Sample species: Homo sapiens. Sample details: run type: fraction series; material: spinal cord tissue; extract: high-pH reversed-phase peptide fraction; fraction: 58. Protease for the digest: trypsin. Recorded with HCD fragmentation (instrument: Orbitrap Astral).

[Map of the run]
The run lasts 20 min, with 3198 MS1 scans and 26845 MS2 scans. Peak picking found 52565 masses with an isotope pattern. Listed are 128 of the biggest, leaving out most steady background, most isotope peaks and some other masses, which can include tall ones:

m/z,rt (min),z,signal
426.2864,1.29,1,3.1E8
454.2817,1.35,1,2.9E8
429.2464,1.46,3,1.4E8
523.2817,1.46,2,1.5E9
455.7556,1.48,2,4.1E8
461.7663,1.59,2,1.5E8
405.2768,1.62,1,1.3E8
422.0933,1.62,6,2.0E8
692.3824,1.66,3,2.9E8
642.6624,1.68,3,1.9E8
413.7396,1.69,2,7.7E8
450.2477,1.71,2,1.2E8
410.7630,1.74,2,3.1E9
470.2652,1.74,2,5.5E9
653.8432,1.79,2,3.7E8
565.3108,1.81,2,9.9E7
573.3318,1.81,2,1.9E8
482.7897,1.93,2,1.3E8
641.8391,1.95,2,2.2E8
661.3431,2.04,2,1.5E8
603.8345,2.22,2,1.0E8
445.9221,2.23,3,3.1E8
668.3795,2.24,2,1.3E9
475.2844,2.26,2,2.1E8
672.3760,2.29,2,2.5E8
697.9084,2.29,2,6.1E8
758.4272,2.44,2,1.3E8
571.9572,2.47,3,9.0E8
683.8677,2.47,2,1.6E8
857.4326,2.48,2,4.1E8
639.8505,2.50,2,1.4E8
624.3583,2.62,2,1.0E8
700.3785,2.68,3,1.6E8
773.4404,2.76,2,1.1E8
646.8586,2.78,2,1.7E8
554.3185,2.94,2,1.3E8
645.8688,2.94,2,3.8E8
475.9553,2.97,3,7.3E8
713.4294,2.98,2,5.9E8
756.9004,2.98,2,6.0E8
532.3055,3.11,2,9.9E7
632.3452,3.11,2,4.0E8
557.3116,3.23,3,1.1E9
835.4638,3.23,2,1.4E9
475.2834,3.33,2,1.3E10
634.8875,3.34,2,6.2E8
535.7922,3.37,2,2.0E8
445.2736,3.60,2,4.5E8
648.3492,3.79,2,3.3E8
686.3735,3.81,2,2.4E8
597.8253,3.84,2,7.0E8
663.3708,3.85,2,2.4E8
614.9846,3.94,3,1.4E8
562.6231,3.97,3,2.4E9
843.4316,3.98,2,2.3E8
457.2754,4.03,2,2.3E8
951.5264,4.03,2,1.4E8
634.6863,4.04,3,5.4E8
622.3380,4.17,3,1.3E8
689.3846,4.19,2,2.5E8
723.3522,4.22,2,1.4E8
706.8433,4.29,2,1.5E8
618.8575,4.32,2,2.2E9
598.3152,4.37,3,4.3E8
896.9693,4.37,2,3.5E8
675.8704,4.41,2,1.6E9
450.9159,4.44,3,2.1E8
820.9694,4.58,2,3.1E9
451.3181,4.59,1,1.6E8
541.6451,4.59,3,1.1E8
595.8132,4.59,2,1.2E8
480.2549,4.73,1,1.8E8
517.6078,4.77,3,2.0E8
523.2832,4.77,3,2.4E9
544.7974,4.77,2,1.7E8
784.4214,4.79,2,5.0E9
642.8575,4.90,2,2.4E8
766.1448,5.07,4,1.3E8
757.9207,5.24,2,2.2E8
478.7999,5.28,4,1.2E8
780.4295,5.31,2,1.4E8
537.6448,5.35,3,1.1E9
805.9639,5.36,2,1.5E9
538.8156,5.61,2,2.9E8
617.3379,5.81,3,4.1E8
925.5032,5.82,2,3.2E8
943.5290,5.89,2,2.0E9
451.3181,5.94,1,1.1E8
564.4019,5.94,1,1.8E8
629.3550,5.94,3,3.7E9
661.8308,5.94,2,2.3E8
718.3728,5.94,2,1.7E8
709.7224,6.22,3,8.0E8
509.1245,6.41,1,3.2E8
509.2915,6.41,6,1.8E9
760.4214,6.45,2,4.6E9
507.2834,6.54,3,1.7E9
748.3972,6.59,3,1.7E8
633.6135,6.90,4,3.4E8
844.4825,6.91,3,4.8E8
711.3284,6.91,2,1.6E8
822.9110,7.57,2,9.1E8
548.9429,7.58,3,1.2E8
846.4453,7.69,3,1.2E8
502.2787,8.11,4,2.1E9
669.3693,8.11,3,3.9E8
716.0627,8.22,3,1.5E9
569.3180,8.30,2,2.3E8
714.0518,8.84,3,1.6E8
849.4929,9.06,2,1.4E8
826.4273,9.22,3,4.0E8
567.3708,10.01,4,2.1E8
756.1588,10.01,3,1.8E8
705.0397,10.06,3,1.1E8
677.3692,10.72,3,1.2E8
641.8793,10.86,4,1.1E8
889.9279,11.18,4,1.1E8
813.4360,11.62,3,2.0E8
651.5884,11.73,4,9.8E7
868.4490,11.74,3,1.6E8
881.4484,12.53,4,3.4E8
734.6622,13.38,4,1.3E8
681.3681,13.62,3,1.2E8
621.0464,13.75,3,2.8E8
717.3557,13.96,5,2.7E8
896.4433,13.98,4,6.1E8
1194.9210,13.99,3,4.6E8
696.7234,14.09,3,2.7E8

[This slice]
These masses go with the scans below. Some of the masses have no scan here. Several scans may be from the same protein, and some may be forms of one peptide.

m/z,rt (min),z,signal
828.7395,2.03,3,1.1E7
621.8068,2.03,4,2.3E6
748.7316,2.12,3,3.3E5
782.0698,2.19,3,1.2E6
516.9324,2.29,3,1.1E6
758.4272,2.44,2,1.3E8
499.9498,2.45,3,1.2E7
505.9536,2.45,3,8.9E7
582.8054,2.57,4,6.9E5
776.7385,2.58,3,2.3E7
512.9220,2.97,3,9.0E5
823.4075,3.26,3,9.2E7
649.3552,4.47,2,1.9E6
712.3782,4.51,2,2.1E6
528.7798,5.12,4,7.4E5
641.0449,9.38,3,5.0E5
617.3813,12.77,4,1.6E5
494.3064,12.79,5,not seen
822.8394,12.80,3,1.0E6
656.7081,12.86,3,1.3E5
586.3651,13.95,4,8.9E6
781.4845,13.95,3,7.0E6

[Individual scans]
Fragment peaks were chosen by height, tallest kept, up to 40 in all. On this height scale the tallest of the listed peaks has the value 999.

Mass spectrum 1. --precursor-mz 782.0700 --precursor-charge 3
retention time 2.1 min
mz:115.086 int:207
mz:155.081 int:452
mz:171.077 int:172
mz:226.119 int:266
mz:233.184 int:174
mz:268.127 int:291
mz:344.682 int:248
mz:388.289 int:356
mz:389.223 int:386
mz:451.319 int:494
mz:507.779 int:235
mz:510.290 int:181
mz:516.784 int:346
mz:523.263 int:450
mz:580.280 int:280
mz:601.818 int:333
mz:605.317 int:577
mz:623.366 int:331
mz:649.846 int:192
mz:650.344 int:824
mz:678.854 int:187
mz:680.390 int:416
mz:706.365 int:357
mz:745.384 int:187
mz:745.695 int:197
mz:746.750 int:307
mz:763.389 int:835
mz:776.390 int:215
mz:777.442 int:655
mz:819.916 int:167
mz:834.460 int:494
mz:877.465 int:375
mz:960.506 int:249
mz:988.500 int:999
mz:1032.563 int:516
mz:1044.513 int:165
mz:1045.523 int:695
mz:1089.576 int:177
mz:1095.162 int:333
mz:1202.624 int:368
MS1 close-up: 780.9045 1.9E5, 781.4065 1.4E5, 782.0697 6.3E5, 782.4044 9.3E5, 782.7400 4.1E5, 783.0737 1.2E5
Call: [TMTpro]-NGETGPQGPP[Oxidation]GPTGPGGDK[TMTpro]
Match probability: 90%
From: Collagen alpha-1(III) chain (COL3A1, P02461)
Explained peaks: int GP = 155.081, int P[Oxidation]G = 171.077, int PQ = 226.119, int GPP[Oxidation] = 268.127, y5(2+) = 389.223, y1 = 451.319, y8-18(2+) = 507.779, y8(2+) = 516.784, y10(2+) = 601.818, b3 = 605.317, y3 = 623.366, y11(2+) = 650.344, y12(2+) = 678.854, y4 = 680.390, b4 = 706.365, b5-18 = 745.384, b5 = 763.389, p-17(3+) = 776.390, y5 = 777.442, y15(2+) = 819.916, y6 = 834.460, a7 = 960.506, b7 = 988.500, y8 = 1032.563, b8 = 1045.523, y9 = 1089.576, y10 = 1202.624

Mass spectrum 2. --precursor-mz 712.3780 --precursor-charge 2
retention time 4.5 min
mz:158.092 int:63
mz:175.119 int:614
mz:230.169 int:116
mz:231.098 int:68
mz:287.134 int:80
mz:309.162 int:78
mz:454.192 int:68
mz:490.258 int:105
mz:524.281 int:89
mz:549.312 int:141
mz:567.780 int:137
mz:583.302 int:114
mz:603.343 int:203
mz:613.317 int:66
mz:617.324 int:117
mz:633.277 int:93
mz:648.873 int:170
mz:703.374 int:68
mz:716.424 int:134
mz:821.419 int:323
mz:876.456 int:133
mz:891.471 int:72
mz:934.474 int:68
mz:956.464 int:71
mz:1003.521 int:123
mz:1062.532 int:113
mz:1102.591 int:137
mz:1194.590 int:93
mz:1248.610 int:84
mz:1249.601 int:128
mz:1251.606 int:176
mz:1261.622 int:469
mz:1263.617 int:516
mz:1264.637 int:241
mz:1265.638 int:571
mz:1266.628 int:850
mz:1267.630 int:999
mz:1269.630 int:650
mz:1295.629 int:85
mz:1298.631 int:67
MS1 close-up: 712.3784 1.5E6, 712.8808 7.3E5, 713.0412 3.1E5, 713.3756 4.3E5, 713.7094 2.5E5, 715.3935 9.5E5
Call: [TMTpro]-GGEC[Carbamidomethyl]LLSVER
Match probability: 99%
From: Kelch repeat and BTB domain-containing protein 11 (KBTBD11, O94819)
Explained peaks: y1-17 = 158.092, y1 = 175.119, y2-17 = 287.134, y4 = 490.258, y5 = 603.343, p-18(2+) = 703.374, y6 = 716.424, b5 = 821.419, y7 = 876.456, b7-18 = 1003.521, y9 = 1062.532, b8-18 = 1102.591

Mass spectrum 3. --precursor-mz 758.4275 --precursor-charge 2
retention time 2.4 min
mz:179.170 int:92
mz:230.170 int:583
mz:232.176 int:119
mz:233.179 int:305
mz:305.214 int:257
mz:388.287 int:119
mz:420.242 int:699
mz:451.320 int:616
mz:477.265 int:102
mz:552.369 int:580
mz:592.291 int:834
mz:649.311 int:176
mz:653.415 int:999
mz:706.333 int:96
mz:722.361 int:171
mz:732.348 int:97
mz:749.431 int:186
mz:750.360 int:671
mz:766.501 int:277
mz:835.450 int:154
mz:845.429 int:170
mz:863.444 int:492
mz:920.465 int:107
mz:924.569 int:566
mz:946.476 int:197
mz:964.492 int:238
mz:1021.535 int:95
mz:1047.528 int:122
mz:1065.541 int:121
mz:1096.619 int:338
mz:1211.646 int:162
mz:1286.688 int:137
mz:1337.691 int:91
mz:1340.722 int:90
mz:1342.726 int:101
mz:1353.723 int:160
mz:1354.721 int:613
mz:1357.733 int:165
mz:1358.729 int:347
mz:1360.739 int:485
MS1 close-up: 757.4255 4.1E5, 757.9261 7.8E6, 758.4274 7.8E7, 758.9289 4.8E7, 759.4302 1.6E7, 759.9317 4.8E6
Call: [TMTpro]-DGDGTITTK[TMTpro]
Match probability: 99%
From: Calmodulin-1 (CALM1, P0DP23)
Explained peaks: whole tag = 305.214, b1 = 420.242, y1 = 451.320, b2 = 477.265, y2 = 552.369, b3 = 592.291, b4 = 649.311, y3 = 653.415, a5 = 722.361, b5-18 = 732.348, p-18(2+) = 749.431, b5 = 750.360, y4 = 766.501, a6 = 835.450, b6-18 = 845.429, b6 = 863.444, y6 = 924.569, b7-18 = 946.476, b7 = 964.492, b8-18 = 1047.528, b8 = 1065.541, y8 = 1096.619

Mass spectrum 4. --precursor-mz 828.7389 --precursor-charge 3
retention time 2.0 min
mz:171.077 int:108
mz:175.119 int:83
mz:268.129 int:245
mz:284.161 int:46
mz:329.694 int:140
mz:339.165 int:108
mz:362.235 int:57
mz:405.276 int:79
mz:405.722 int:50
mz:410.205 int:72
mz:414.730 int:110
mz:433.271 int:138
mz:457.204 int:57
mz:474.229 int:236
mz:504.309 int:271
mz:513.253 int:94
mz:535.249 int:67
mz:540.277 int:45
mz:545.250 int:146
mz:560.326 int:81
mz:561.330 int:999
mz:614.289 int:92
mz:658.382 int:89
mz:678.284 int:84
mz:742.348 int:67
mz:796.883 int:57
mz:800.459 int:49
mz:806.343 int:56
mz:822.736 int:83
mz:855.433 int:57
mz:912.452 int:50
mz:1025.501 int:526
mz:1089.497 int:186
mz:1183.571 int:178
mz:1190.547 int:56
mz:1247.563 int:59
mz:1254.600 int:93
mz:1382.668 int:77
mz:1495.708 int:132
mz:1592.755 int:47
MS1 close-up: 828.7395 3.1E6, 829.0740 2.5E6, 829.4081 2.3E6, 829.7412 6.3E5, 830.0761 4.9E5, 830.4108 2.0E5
Call: [TMTpro]-GAAGPP[Oxidation]GPP[Oxidation]GAAGTP[Oxidation]GLQGM[Oxidation]P[Oxidation]GER
Match probability: 65%
Other contenders: anything else (35%)
From: Collagen alpha-1(III) chain (COL3A1, P02461), if the peptide is right
Explained peaks: int P[Oxidation]G = 171.077, y1 = 175.119, int GPP[Oxidation] = 268.129, int P[Oxidation]GL = 284.161, int AGPP[Oxidation] = 339.165, b1 = 362.235, a2 = 405.276, int PP[Oxidation]GAA = 410.205, b2 = 433.271, y4-17 = 457.204, y4 = 474.229, b3 = 504.309, y10-64(2+) = 513.253, int PP[Oxidation]GPP[Oxidation]G = 535.249, y10(2+) = 545.250, b4 = 561.330, y6-64 = 614.289, b5 = 658.382, y6 = 678.284, y7-64 = 742.348, y7 = 806.343, p-18(3+) = 822.736, y8-64 = 855.433, y9-64 = 912.452, y10-64 = 1025.501, y10 = 1089.497, y12-64 = 1183.571, y11 = 1190.547, y12 = 1247.563, y13-64 = 1254.600, y15-64 = 1382.668, y16-64 = 1495.708, y17-64 = 1592.755

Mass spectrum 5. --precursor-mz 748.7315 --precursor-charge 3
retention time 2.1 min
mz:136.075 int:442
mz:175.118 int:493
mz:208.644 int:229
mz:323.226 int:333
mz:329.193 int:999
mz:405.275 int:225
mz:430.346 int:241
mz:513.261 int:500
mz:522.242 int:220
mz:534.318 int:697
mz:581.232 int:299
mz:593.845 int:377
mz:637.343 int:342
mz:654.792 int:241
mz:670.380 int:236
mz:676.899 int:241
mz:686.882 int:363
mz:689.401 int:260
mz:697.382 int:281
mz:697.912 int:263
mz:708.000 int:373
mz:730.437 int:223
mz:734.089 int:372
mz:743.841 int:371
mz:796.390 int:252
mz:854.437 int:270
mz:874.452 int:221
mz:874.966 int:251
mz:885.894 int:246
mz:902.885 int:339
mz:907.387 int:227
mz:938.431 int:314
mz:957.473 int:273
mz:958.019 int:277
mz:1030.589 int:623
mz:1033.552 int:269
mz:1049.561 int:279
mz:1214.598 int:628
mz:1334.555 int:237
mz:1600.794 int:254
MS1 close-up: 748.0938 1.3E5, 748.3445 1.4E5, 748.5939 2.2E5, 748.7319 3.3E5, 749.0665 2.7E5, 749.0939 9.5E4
Call: [TMTpro]-GEPGGP[Oxidation]GADGVPGK[TMTpro]DGPR
Match probability: 20%
Other contenders: [TMTpro]-GEP[Oxidation]GGPGADGVPGK[TMTpro]DGPR (20%); anything else (60%)
From: Collagen alpha-1(III) chain (COL3A1, P02461), if the peptide is right
Explained peaks (first sequence): y1 = 175.118, y3 = 329.193, y9(2+) = 593.845, y11(2+) = 686.882, b7-18 = 854.437, y7 = 1030.589, b11 = 1214.598

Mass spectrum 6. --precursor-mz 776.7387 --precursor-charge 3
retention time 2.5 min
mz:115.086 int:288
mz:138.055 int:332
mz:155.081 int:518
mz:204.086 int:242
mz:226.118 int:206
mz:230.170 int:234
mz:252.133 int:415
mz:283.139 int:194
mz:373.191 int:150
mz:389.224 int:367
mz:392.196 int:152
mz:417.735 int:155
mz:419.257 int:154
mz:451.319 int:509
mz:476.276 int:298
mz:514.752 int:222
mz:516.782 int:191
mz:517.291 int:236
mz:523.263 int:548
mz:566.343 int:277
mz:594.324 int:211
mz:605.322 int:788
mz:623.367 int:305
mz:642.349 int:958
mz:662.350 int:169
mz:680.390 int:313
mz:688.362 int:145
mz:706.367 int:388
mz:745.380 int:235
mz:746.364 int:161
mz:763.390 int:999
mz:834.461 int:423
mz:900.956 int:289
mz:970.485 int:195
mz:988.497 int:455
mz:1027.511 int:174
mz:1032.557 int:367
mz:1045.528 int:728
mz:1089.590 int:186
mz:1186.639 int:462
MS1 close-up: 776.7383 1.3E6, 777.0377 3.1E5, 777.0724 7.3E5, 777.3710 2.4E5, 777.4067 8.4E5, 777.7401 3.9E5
Compared with scan 1, the neutral mass is about 15.99 Da lighter. Recurring here: that scan's y1, y3, y4, y5(2+), y6, y8, y8(2+) and y9. Shifted by that mass, divided by the ion's charge: that scan's y10 to 1186.639, y11(2+) to 642.349.
Call: [TMTpro]-NGETGPQGPPGPTGPGGDK[TMTpro]
Match probability: 99%
From: Collagen alpha-1(III) chain (COL3A1, P02461)
Explained peaks: int GP = 155.081, int PQ = 226.118, int GPP = 252.133, int GPQ = 283.139, y5(2+) = 389.224, y6(2+) = 417.735, b1 = 419.257, y1 = 451.319, b2 = 476.276, y8(2+) = 516.782, y2 = 566.343, b3 = 605.322, y3 = 623.367, y11(2+) = 642.349, y12-17(2+) = 662.350, y4 = 680.390, b4-18 = 688.362, b4 = 706.367, b5-18 = 745.380, b5-17 = 746.364, b5 = 763.390, y6 = 834.461, b7-18 = 970.485, b7 = 988.497, b8-18 = 1027.511, y8 = 1032.557, b8 = 1045.528, y9 = 1089.590, y10 = 1186.639

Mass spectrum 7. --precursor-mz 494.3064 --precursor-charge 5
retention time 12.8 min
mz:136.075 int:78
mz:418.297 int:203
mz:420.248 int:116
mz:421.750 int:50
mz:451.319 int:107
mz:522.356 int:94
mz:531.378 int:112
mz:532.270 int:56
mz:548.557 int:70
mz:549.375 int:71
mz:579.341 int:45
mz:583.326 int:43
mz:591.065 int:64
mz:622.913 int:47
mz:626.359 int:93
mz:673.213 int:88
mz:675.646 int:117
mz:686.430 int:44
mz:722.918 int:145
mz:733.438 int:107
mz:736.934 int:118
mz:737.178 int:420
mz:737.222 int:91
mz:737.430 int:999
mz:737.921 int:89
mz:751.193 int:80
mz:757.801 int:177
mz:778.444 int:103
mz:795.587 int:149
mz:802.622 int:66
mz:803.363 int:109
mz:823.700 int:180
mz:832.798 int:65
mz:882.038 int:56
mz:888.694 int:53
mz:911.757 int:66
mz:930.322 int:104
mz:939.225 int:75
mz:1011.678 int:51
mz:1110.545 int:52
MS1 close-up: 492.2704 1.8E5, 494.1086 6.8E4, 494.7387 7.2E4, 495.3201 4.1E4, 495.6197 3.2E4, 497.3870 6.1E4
Call: [TMTpro]-LLPPGIHIVIAQAPGYAK[TMTpro] isolated at M+1
Match probability: 65%
Other contenders: anything else (35%)
From: Carboxypeptidase Z (CPZ, Q66K79), if the peptide is right
Explained peaks: imm. Y = 136.075, b1 = 418.297, y5(2+) = 420.248, y1 = 451.319, y2 = 522.356, b2 = 531.378, b9(2+) = 622.913

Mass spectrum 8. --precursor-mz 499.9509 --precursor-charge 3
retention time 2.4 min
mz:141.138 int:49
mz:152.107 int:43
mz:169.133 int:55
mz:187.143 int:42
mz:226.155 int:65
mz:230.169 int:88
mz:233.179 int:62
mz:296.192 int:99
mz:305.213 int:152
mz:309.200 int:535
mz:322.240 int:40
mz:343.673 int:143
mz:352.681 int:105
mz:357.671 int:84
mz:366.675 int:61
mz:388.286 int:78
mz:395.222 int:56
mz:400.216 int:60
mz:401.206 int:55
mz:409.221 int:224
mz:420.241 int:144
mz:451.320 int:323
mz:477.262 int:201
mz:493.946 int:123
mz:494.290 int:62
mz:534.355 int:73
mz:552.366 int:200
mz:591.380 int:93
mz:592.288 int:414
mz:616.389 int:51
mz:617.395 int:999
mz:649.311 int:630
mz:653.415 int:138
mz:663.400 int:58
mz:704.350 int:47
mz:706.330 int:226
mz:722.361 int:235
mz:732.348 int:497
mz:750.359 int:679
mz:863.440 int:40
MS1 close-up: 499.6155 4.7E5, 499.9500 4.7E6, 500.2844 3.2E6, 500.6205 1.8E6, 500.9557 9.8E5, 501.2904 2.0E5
Compared with scan 3, the neutral mass is about 18.01 Da lighter. Shared peaks include that scan's b1, b2, b3, b4, b5, b6, y1 and y2.
Call: [TMTpro]-DGDGTIT[Dehydrated]TK[TMTpro]
Match probability: 70%
Other contenders: [TMTpro]-DGDGT[Dehydrated]ITTK[TMTpro] (15%); anything else (15%)
From: Calmodulin-1 (CALM1, P0DP23)
Explained peaks (first sequence): whole tag = 305.213, y3-18(2+) = 309.200, b1 = 420.241, y1 = 451.320, b2 = 477.262, p-18(3+) = 493.946, y2-18 = 534.355, y2 = 552.366, b3 = 592.288, y3-18 = 617.395, b4 = 649.311, a5 = 722.361, b5-18 = 732.348, b5 = 750.359, b6 = 863.440

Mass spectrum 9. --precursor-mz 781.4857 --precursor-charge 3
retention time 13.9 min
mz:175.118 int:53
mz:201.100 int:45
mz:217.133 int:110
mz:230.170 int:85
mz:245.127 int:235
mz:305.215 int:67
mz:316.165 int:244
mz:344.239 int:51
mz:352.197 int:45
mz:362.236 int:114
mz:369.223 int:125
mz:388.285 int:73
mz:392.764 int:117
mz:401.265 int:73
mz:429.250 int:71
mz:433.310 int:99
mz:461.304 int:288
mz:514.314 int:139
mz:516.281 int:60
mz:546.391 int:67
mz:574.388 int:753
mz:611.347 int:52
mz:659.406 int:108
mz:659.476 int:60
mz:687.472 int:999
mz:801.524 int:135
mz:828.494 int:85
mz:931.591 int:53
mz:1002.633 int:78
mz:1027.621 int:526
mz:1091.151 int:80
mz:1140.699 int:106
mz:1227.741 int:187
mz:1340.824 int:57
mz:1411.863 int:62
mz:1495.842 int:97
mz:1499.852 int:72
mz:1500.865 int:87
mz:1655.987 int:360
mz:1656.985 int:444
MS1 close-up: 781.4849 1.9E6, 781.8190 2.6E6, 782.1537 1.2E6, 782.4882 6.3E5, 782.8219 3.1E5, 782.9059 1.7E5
Call: [TMTpro]-GVLIPFALSLPEK[TMTpro]PPR
Match probability: 99%
From: Kelch repeat and BTB domain-containing protein 11 (KBTBD11, O94819)
Explained peaks: y1 = 175.118, int PF-28 = 217.133, int PF = 245.127, whole tag = 305.215, int PFA = 316.165, y3-17 = 352.197, b1 = 362.236, y3 = 369.223, y4(2+) = 401.265, int IPFA = 429.250, a2 = 433.310, b2 = 461.304, y6(2+) = 514.314, int PFALS = 516.281, a3 = 546.391, b3 = 574.388, int PEK[TMTpro] = 659.406, a4 = 659.476, b4 = 687.472, y4 = 801.524, y12(2+) = 828.494, b6 = 931.591, b7 = 1002.633, y6 = 1027.621, y7 = 1140.699, y8 = 1227.741, y9 = 1340.824, y10 = 1411.863, y12 = 1655.987, y12 isotope = 1656.985

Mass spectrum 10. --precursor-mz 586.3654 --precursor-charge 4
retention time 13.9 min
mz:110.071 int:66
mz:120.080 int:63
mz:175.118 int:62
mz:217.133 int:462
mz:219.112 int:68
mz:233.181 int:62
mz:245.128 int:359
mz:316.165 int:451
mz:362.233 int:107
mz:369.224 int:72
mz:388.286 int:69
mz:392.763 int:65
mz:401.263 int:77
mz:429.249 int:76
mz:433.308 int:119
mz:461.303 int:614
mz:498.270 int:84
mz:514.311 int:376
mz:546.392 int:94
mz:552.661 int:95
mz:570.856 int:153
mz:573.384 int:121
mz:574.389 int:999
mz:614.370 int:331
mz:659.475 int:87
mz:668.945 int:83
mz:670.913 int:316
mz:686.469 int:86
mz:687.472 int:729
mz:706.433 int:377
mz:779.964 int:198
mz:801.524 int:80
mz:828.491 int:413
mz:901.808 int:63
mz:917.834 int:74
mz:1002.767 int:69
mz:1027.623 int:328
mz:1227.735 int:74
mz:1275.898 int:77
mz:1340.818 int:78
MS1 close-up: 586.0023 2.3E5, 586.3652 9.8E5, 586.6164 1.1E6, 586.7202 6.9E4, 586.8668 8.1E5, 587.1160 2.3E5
Same neutral mass as scan 9, at another charge and at about the same time. The peaks in common include that scan's y3, y4, y4(2+), y6, y6(2+), y8, y9 and y12(2+).
Call: [TMTpro]-GVLIPFALSLPEK[TMTpro]PPR
Match probability: 99%
From: Kelch repeat and BTB domain-containing protein 11 (KBTBD11, O94819)
Explained peaks: imm. F = 120.080, y1 = 175.118, int PF-28 = 217.133, int FA = 219.112, int PF = 245.128, int PFA = 316.165, b1 = 362.233, y3 = 369.224, y4(2+) = 401.263, int IPFA = 429.249, a2 = 433.308, b2 = 461.303, y6(2+) = 514.311, a3 = 546.392, y12(3+) = 552.661, y7(2+) = 570.856, b3 = 574.389, y8(2+) = 614.370, a4 = 659.475, y9(2+) = 670.913, b4 = 687.472, y10(2+) = 706.433, y11(2+) = 779.964, y4 = 801.524, y12(2+) = 828.491, y6 = 1027.623, y8 = 1227.735, y9 = 1340.818

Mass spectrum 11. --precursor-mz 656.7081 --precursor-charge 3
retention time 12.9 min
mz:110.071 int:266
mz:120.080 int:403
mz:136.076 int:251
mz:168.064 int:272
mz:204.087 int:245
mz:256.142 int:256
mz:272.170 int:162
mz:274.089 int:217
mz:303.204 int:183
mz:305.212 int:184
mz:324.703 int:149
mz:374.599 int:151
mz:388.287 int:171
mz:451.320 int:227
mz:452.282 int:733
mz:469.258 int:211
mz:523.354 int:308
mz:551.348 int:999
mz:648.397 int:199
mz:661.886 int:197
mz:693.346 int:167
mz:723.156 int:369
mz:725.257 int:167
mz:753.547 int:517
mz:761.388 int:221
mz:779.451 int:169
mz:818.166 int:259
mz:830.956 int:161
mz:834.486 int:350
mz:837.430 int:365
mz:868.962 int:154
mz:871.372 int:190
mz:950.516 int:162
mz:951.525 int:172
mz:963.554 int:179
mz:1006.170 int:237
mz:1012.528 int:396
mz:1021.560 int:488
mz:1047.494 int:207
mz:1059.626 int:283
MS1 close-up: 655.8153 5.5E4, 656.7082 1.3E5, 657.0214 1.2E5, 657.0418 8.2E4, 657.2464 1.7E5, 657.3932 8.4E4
Call: [TMTpro]-FVPWIALNLSHNPR
Match probability: 99%
From: SET domain-containing protein 9 (SETD9, Q8NE22)
Explained peaks: imm. H = 110.071, imm. F = 120.080, y2 = 272.170, whole tag = 305.212, b1 = 452.282, a2 = 523.354, b2 = 551.348, b3 = 648.397, b4 = 834.486, y7 = 837.430, y8 = 950.516, y8 isotope = 951.525, y9 = 1021.560

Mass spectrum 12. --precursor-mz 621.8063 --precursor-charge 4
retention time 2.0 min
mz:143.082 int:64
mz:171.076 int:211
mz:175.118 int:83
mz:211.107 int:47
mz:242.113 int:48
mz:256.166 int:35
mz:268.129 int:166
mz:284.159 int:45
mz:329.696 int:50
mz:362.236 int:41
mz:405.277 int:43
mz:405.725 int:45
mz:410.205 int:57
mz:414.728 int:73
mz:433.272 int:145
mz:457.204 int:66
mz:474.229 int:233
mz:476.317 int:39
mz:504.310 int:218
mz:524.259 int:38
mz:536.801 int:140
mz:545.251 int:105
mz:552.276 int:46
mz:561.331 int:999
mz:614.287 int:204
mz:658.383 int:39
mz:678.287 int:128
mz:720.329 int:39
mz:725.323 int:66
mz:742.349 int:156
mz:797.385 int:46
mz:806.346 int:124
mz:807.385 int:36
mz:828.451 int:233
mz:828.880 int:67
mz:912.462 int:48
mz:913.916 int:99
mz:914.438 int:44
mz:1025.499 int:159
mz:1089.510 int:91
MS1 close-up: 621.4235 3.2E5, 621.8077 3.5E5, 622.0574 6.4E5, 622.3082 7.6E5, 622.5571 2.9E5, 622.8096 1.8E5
Call: [TMTpro]-GAAGPP[Oxidation]GPP[Oxidation]GAAGTP[Oxidation]GLQGM[Oxidation]P[Oxidation]GER
Match probability: 35%
Other contenders: anything else (65%)
From: Collagen alpha-1(III) chain (COL3A1, P02461), if the peptide is right
Explained peaks: int AA = 143.082, int P[Oxidation]G = 171.076, y1 = 175.118, int PP[Oxidation] = 211.107, int P[Oxidation]GA = 242.113, int GPP[Oxidation] = 268.129, int P[Oxidation]GL = 284.159, b1 = 362.236, a2 = 405.277, int PP[Oxidation]GAA = 410.205, b2 = 433.272, y4-17 = 457.204, y4 = 474.229, a3 = 476.317, b3 = 504.310, y10(2+) = 545.251, b4 = 561.331, y6-64 = 614.287, b5 = 658.383, y6 = 678.287, y7-64 = 742.349, y7 = 806.346, b7 = 828.451, y17(2+) = 828.880, y19(2+) = 913.916, y10-64 = 1025.499

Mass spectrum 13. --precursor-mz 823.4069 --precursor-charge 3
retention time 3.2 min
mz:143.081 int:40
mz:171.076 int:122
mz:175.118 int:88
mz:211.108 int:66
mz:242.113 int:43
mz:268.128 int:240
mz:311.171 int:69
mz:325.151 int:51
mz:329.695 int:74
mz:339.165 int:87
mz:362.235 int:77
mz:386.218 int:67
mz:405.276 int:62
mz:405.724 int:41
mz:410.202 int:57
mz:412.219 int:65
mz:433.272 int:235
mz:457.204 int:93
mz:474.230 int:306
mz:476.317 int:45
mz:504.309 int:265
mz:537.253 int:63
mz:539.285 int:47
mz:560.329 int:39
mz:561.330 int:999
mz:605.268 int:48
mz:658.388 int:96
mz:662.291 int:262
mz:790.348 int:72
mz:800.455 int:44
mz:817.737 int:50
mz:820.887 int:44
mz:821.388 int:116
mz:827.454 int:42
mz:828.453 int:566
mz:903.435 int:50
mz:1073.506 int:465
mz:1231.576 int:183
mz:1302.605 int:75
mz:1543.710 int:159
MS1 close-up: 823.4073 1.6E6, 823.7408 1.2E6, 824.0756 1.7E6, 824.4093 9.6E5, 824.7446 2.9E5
Call: [TMTpro]-GAAGPP[Oxidation]GPP[Oxidation]GAAGTP[Oxidation]GLQGMP[Oxidation]GER
Match probability: 75%
Other contenders: anything else (25%)
From: Collagen alpha-1(III) chain (COL3A1, P02461), if the peptide is right
Explained peaks: int AA = 143.081, int P[Oxidation]G = 171.076, y1 = 175.118, int PP[Oxidation] = 211.108, int P[Oxidation]GA = 242.113, int GPP[Oxidation] = 268.128, int GPP[Oxidation]G = 325.151, int AGPP[Oxidation] = 339.165, b1 = 362.235, a2 = 405.276, int PP[Oxidation]GAA = 410.202, int P[Oxidation]GLQ = 412.219, b2 = 433.272, y4-17 = 457.204, y4 = 474.230, a3 = 476.317, b3 = 504.309, y10(2+) = 537.253, b4 = 561.330, y5 = 605.268, b5 = 658.388, y6 = 662.291, y7 = 790.348, a7 = 800.455, p-17(3+) = 817.737, y17(2+) = 820.887, b7 = 828.453, y8 = 903.435, y10 = 1073.506, y12 = 1231.576, y13 = 1302.605, y16 = 1543.710

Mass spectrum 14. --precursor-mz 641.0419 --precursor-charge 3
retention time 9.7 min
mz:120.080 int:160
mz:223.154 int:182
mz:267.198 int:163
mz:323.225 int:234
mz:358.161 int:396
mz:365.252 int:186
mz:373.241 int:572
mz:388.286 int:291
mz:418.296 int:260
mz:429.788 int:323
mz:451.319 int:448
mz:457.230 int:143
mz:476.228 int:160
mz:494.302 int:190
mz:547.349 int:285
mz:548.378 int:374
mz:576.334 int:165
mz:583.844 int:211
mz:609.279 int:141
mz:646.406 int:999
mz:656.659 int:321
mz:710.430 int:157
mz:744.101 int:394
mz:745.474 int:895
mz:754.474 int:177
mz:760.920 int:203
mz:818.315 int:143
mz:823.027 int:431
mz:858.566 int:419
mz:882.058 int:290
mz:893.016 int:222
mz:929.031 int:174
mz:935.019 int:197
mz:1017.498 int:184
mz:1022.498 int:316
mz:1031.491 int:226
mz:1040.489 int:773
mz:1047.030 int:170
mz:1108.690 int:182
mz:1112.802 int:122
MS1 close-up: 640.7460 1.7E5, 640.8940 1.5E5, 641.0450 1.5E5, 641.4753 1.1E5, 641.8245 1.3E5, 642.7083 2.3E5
Call: [TMTpro]-ELVVIEDAAEPK[TMTpro]
Match probability: 98%
From: Paralemmin-1 (PALM, O75781)
Explained peaks: int IED = 358.161, y1 = 451.319, int VIED = 457.230, b2 = 547.349, y2 = 548.378, b3 = 646.406, b4 = 745.474, b5 = 858.566

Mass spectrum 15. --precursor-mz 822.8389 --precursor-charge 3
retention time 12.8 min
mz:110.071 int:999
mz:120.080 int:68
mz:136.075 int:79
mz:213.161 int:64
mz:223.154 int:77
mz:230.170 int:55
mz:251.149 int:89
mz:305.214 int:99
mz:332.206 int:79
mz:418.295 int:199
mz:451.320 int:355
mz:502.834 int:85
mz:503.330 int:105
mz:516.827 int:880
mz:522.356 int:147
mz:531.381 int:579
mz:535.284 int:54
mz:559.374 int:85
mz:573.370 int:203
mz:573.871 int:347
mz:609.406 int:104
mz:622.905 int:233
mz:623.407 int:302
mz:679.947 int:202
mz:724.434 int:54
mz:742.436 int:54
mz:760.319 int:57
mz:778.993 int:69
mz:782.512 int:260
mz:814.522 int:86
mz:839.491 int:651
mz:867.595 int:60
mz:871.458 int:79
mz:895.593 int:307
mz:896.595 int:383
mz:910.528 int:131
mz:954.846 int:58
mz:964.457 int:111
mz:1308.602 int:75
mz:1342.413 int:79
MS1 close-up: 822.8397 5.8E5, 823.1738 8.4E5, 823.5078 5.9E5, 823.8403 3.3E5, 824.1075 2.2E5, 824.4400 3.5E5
Call: [TMTpro]-LLPPGIHIVIAQAPGYAK[TMTpro]
Match probability: 99%
From: Carboxypeptidase Z (CPZ, Q66K79)
Explained peaks: imm. H = 110.071, imm. Y = 136.075, int IV = 213.161, int IH-28 = 223.154, int IH = 251.149, whole tag = 305.214, b1 = 418.295, y1 = 451.320, b7(2+) = 516.827, y2 = 522.356, b2 = 531.381, b8(2+) = 573.370, b9(2+) = 622.905, b9(2+) isotope = 623.407, y4-18 = 724.434, y4 = 742.436, b12(2+) = 778.993, b5 = 782.512, y5 = 839.491, a6 = 867.595, b6 = 895.593, y6 = 910.528

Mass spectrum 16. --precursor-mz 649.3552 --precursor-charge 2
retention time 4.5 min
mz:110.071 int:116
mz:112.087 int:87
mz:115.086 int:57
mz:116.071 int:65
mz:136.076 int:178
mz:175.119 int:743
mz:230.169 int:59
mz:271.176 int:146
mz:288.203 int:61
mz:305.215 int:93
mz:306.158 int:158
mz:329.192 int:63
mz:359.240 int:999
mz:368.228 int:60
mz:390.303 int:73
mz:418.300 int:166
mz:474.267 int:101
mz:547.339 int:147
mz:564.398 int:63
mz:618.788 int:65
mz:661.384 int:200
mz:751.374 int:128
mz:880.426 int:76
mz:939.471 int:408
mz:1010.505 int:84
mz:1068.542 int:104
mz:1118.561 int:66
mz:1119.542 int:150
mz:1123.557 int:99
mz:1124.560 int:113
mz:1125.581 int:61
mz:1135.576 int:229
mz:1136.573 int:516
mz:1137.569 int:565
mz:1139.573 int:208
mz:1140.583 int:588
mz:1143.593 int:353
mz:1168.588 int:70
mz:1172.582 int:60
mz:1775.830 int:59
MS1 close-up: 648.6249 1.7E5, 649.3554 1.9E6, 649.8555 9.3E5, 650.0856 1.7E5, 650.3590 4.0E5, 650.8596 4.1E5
Call: [TMTpro]-LENYDAIR
Match probability: 99%
From: Ubiquitin carboxyl-terminal hydrolase isozyme L3 (UCHL3, P15374)
Explained peaks: imm. R-17 = 112.087, imm. Y = 136.076, y1 = 175.119, y2-17 = 271.176, y2 = 288.203, whole tag = 305.215, y3 = 359.240, a1 = 390.303, b1 = 418.300, y4 = 474.267, b2 = 547.339, b3 = 661.384, y6 = 751.374, y7 = 880.426, b5 = 939.471, b6 = 1010.505

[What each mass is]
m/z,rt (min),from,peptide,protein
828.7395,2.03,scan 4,[TMTpro]-GAAGPP[Oxidation]GPP[Oxidation]GAAGTP[Oxidation]GLQGM[Oxidation]P[Oxidation]GER (uncertain),"COL3A1, if the peptide is right"
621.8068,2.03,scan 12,[TMTpro]-GAAGPP[Oxidation]GPP[Oxidation]GAAGTP[Oxidation]GLQGM[Oxidation]P[Oxidation]GER (only a guess),"COL3A1, if the peptide is right"
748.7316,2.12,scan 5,[TMTpro]-GEPGGP[Oxidation]GADGVPGK[TMTpro]DGPR (only a guess),"COL3A1, if the peptide is right"
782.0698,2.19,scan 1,[TMTpro]-NGETGPQGPP[Oxidation]GPTGPGGDK[TMTpro],COL3A1
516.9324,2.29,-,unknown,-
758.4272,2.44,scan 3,[TMTpro]-DGDGTITTK[TMTpro],CALM1
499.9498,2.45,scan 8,[TMTpro]-DGDGTIT[Dehydrated]TK[TMTpro] (site uncertain),CALM1
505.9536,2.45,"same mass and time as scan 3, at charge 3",[TMTpro]-DGDGTITTK[TMTpro],CALM1
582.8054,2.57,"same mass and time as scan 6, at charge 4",[TMTpro]-NGETGPQGPPGPTGPGGDK[TMTpro],COL3A1
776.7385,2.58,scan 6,[TMTpro]-NGETGPQGPPGPTGPGGDK[TMTpro],COL3A1
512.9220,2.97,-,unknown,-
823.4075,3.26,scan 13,[TMTpro]-GAAGPP[Oxidation]GPP[Oxidation]GAAGTP[Oxidation]GLQGMP[Oxidation]GER (uncertain),"COL3A1, if the peptide is right"
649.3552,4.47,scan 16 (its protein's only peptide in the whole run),[TMTpro]-LENYDAIR,UCHL3 (rests on one peptide)
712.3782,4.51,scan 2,[TMTpro]-GGEC[Carbamidomethyl]LLSVER,KBTBD11
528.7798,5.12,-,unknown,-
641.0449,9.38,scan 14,[TMTpro]-ELVVIEDAAEPK[TMTpro],PALM
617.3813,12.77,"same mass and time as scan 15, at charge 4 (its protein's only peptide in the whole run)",[TMTpro]-LLPPGIHIVIAQAPGYAK[TMTpro],CPZ (rests on one peptide)
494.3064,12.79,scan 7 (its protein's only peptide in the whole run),[TMTpro]-LLPPGIHIVIAQAPGYAK[TMTpro] isolated at M+1 (uncertain),"CPZ, if the peptide is right (rests on one peptide)"
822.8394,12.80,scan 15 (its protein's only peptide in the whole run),[TMTpro]-LLPPGIHIVIAQAPGYAK[TMTpro],CPZ (rests on one peptide)
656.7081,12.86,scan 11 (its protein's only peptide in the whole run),[TMTpro]-FVPWIALNLSHNPR,SETD9 (rests on one peptide)
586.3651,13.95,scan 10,[TMTpro]-GVLIPFALSLPEK[TMTpro]PPR,KBTBD11
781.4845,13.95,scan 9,[TMTpro]-GVLIPFALSLPEK[TMTpro]PPR,KBTBD11

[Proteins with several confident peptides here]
- Scans 2, 9 and 10: 2 peptides of Kelch repeat and BTB domain-containing protein 11 (KBTBD11, O94819). These scans cover residues 418-427 and 602-617 of its 623 residues.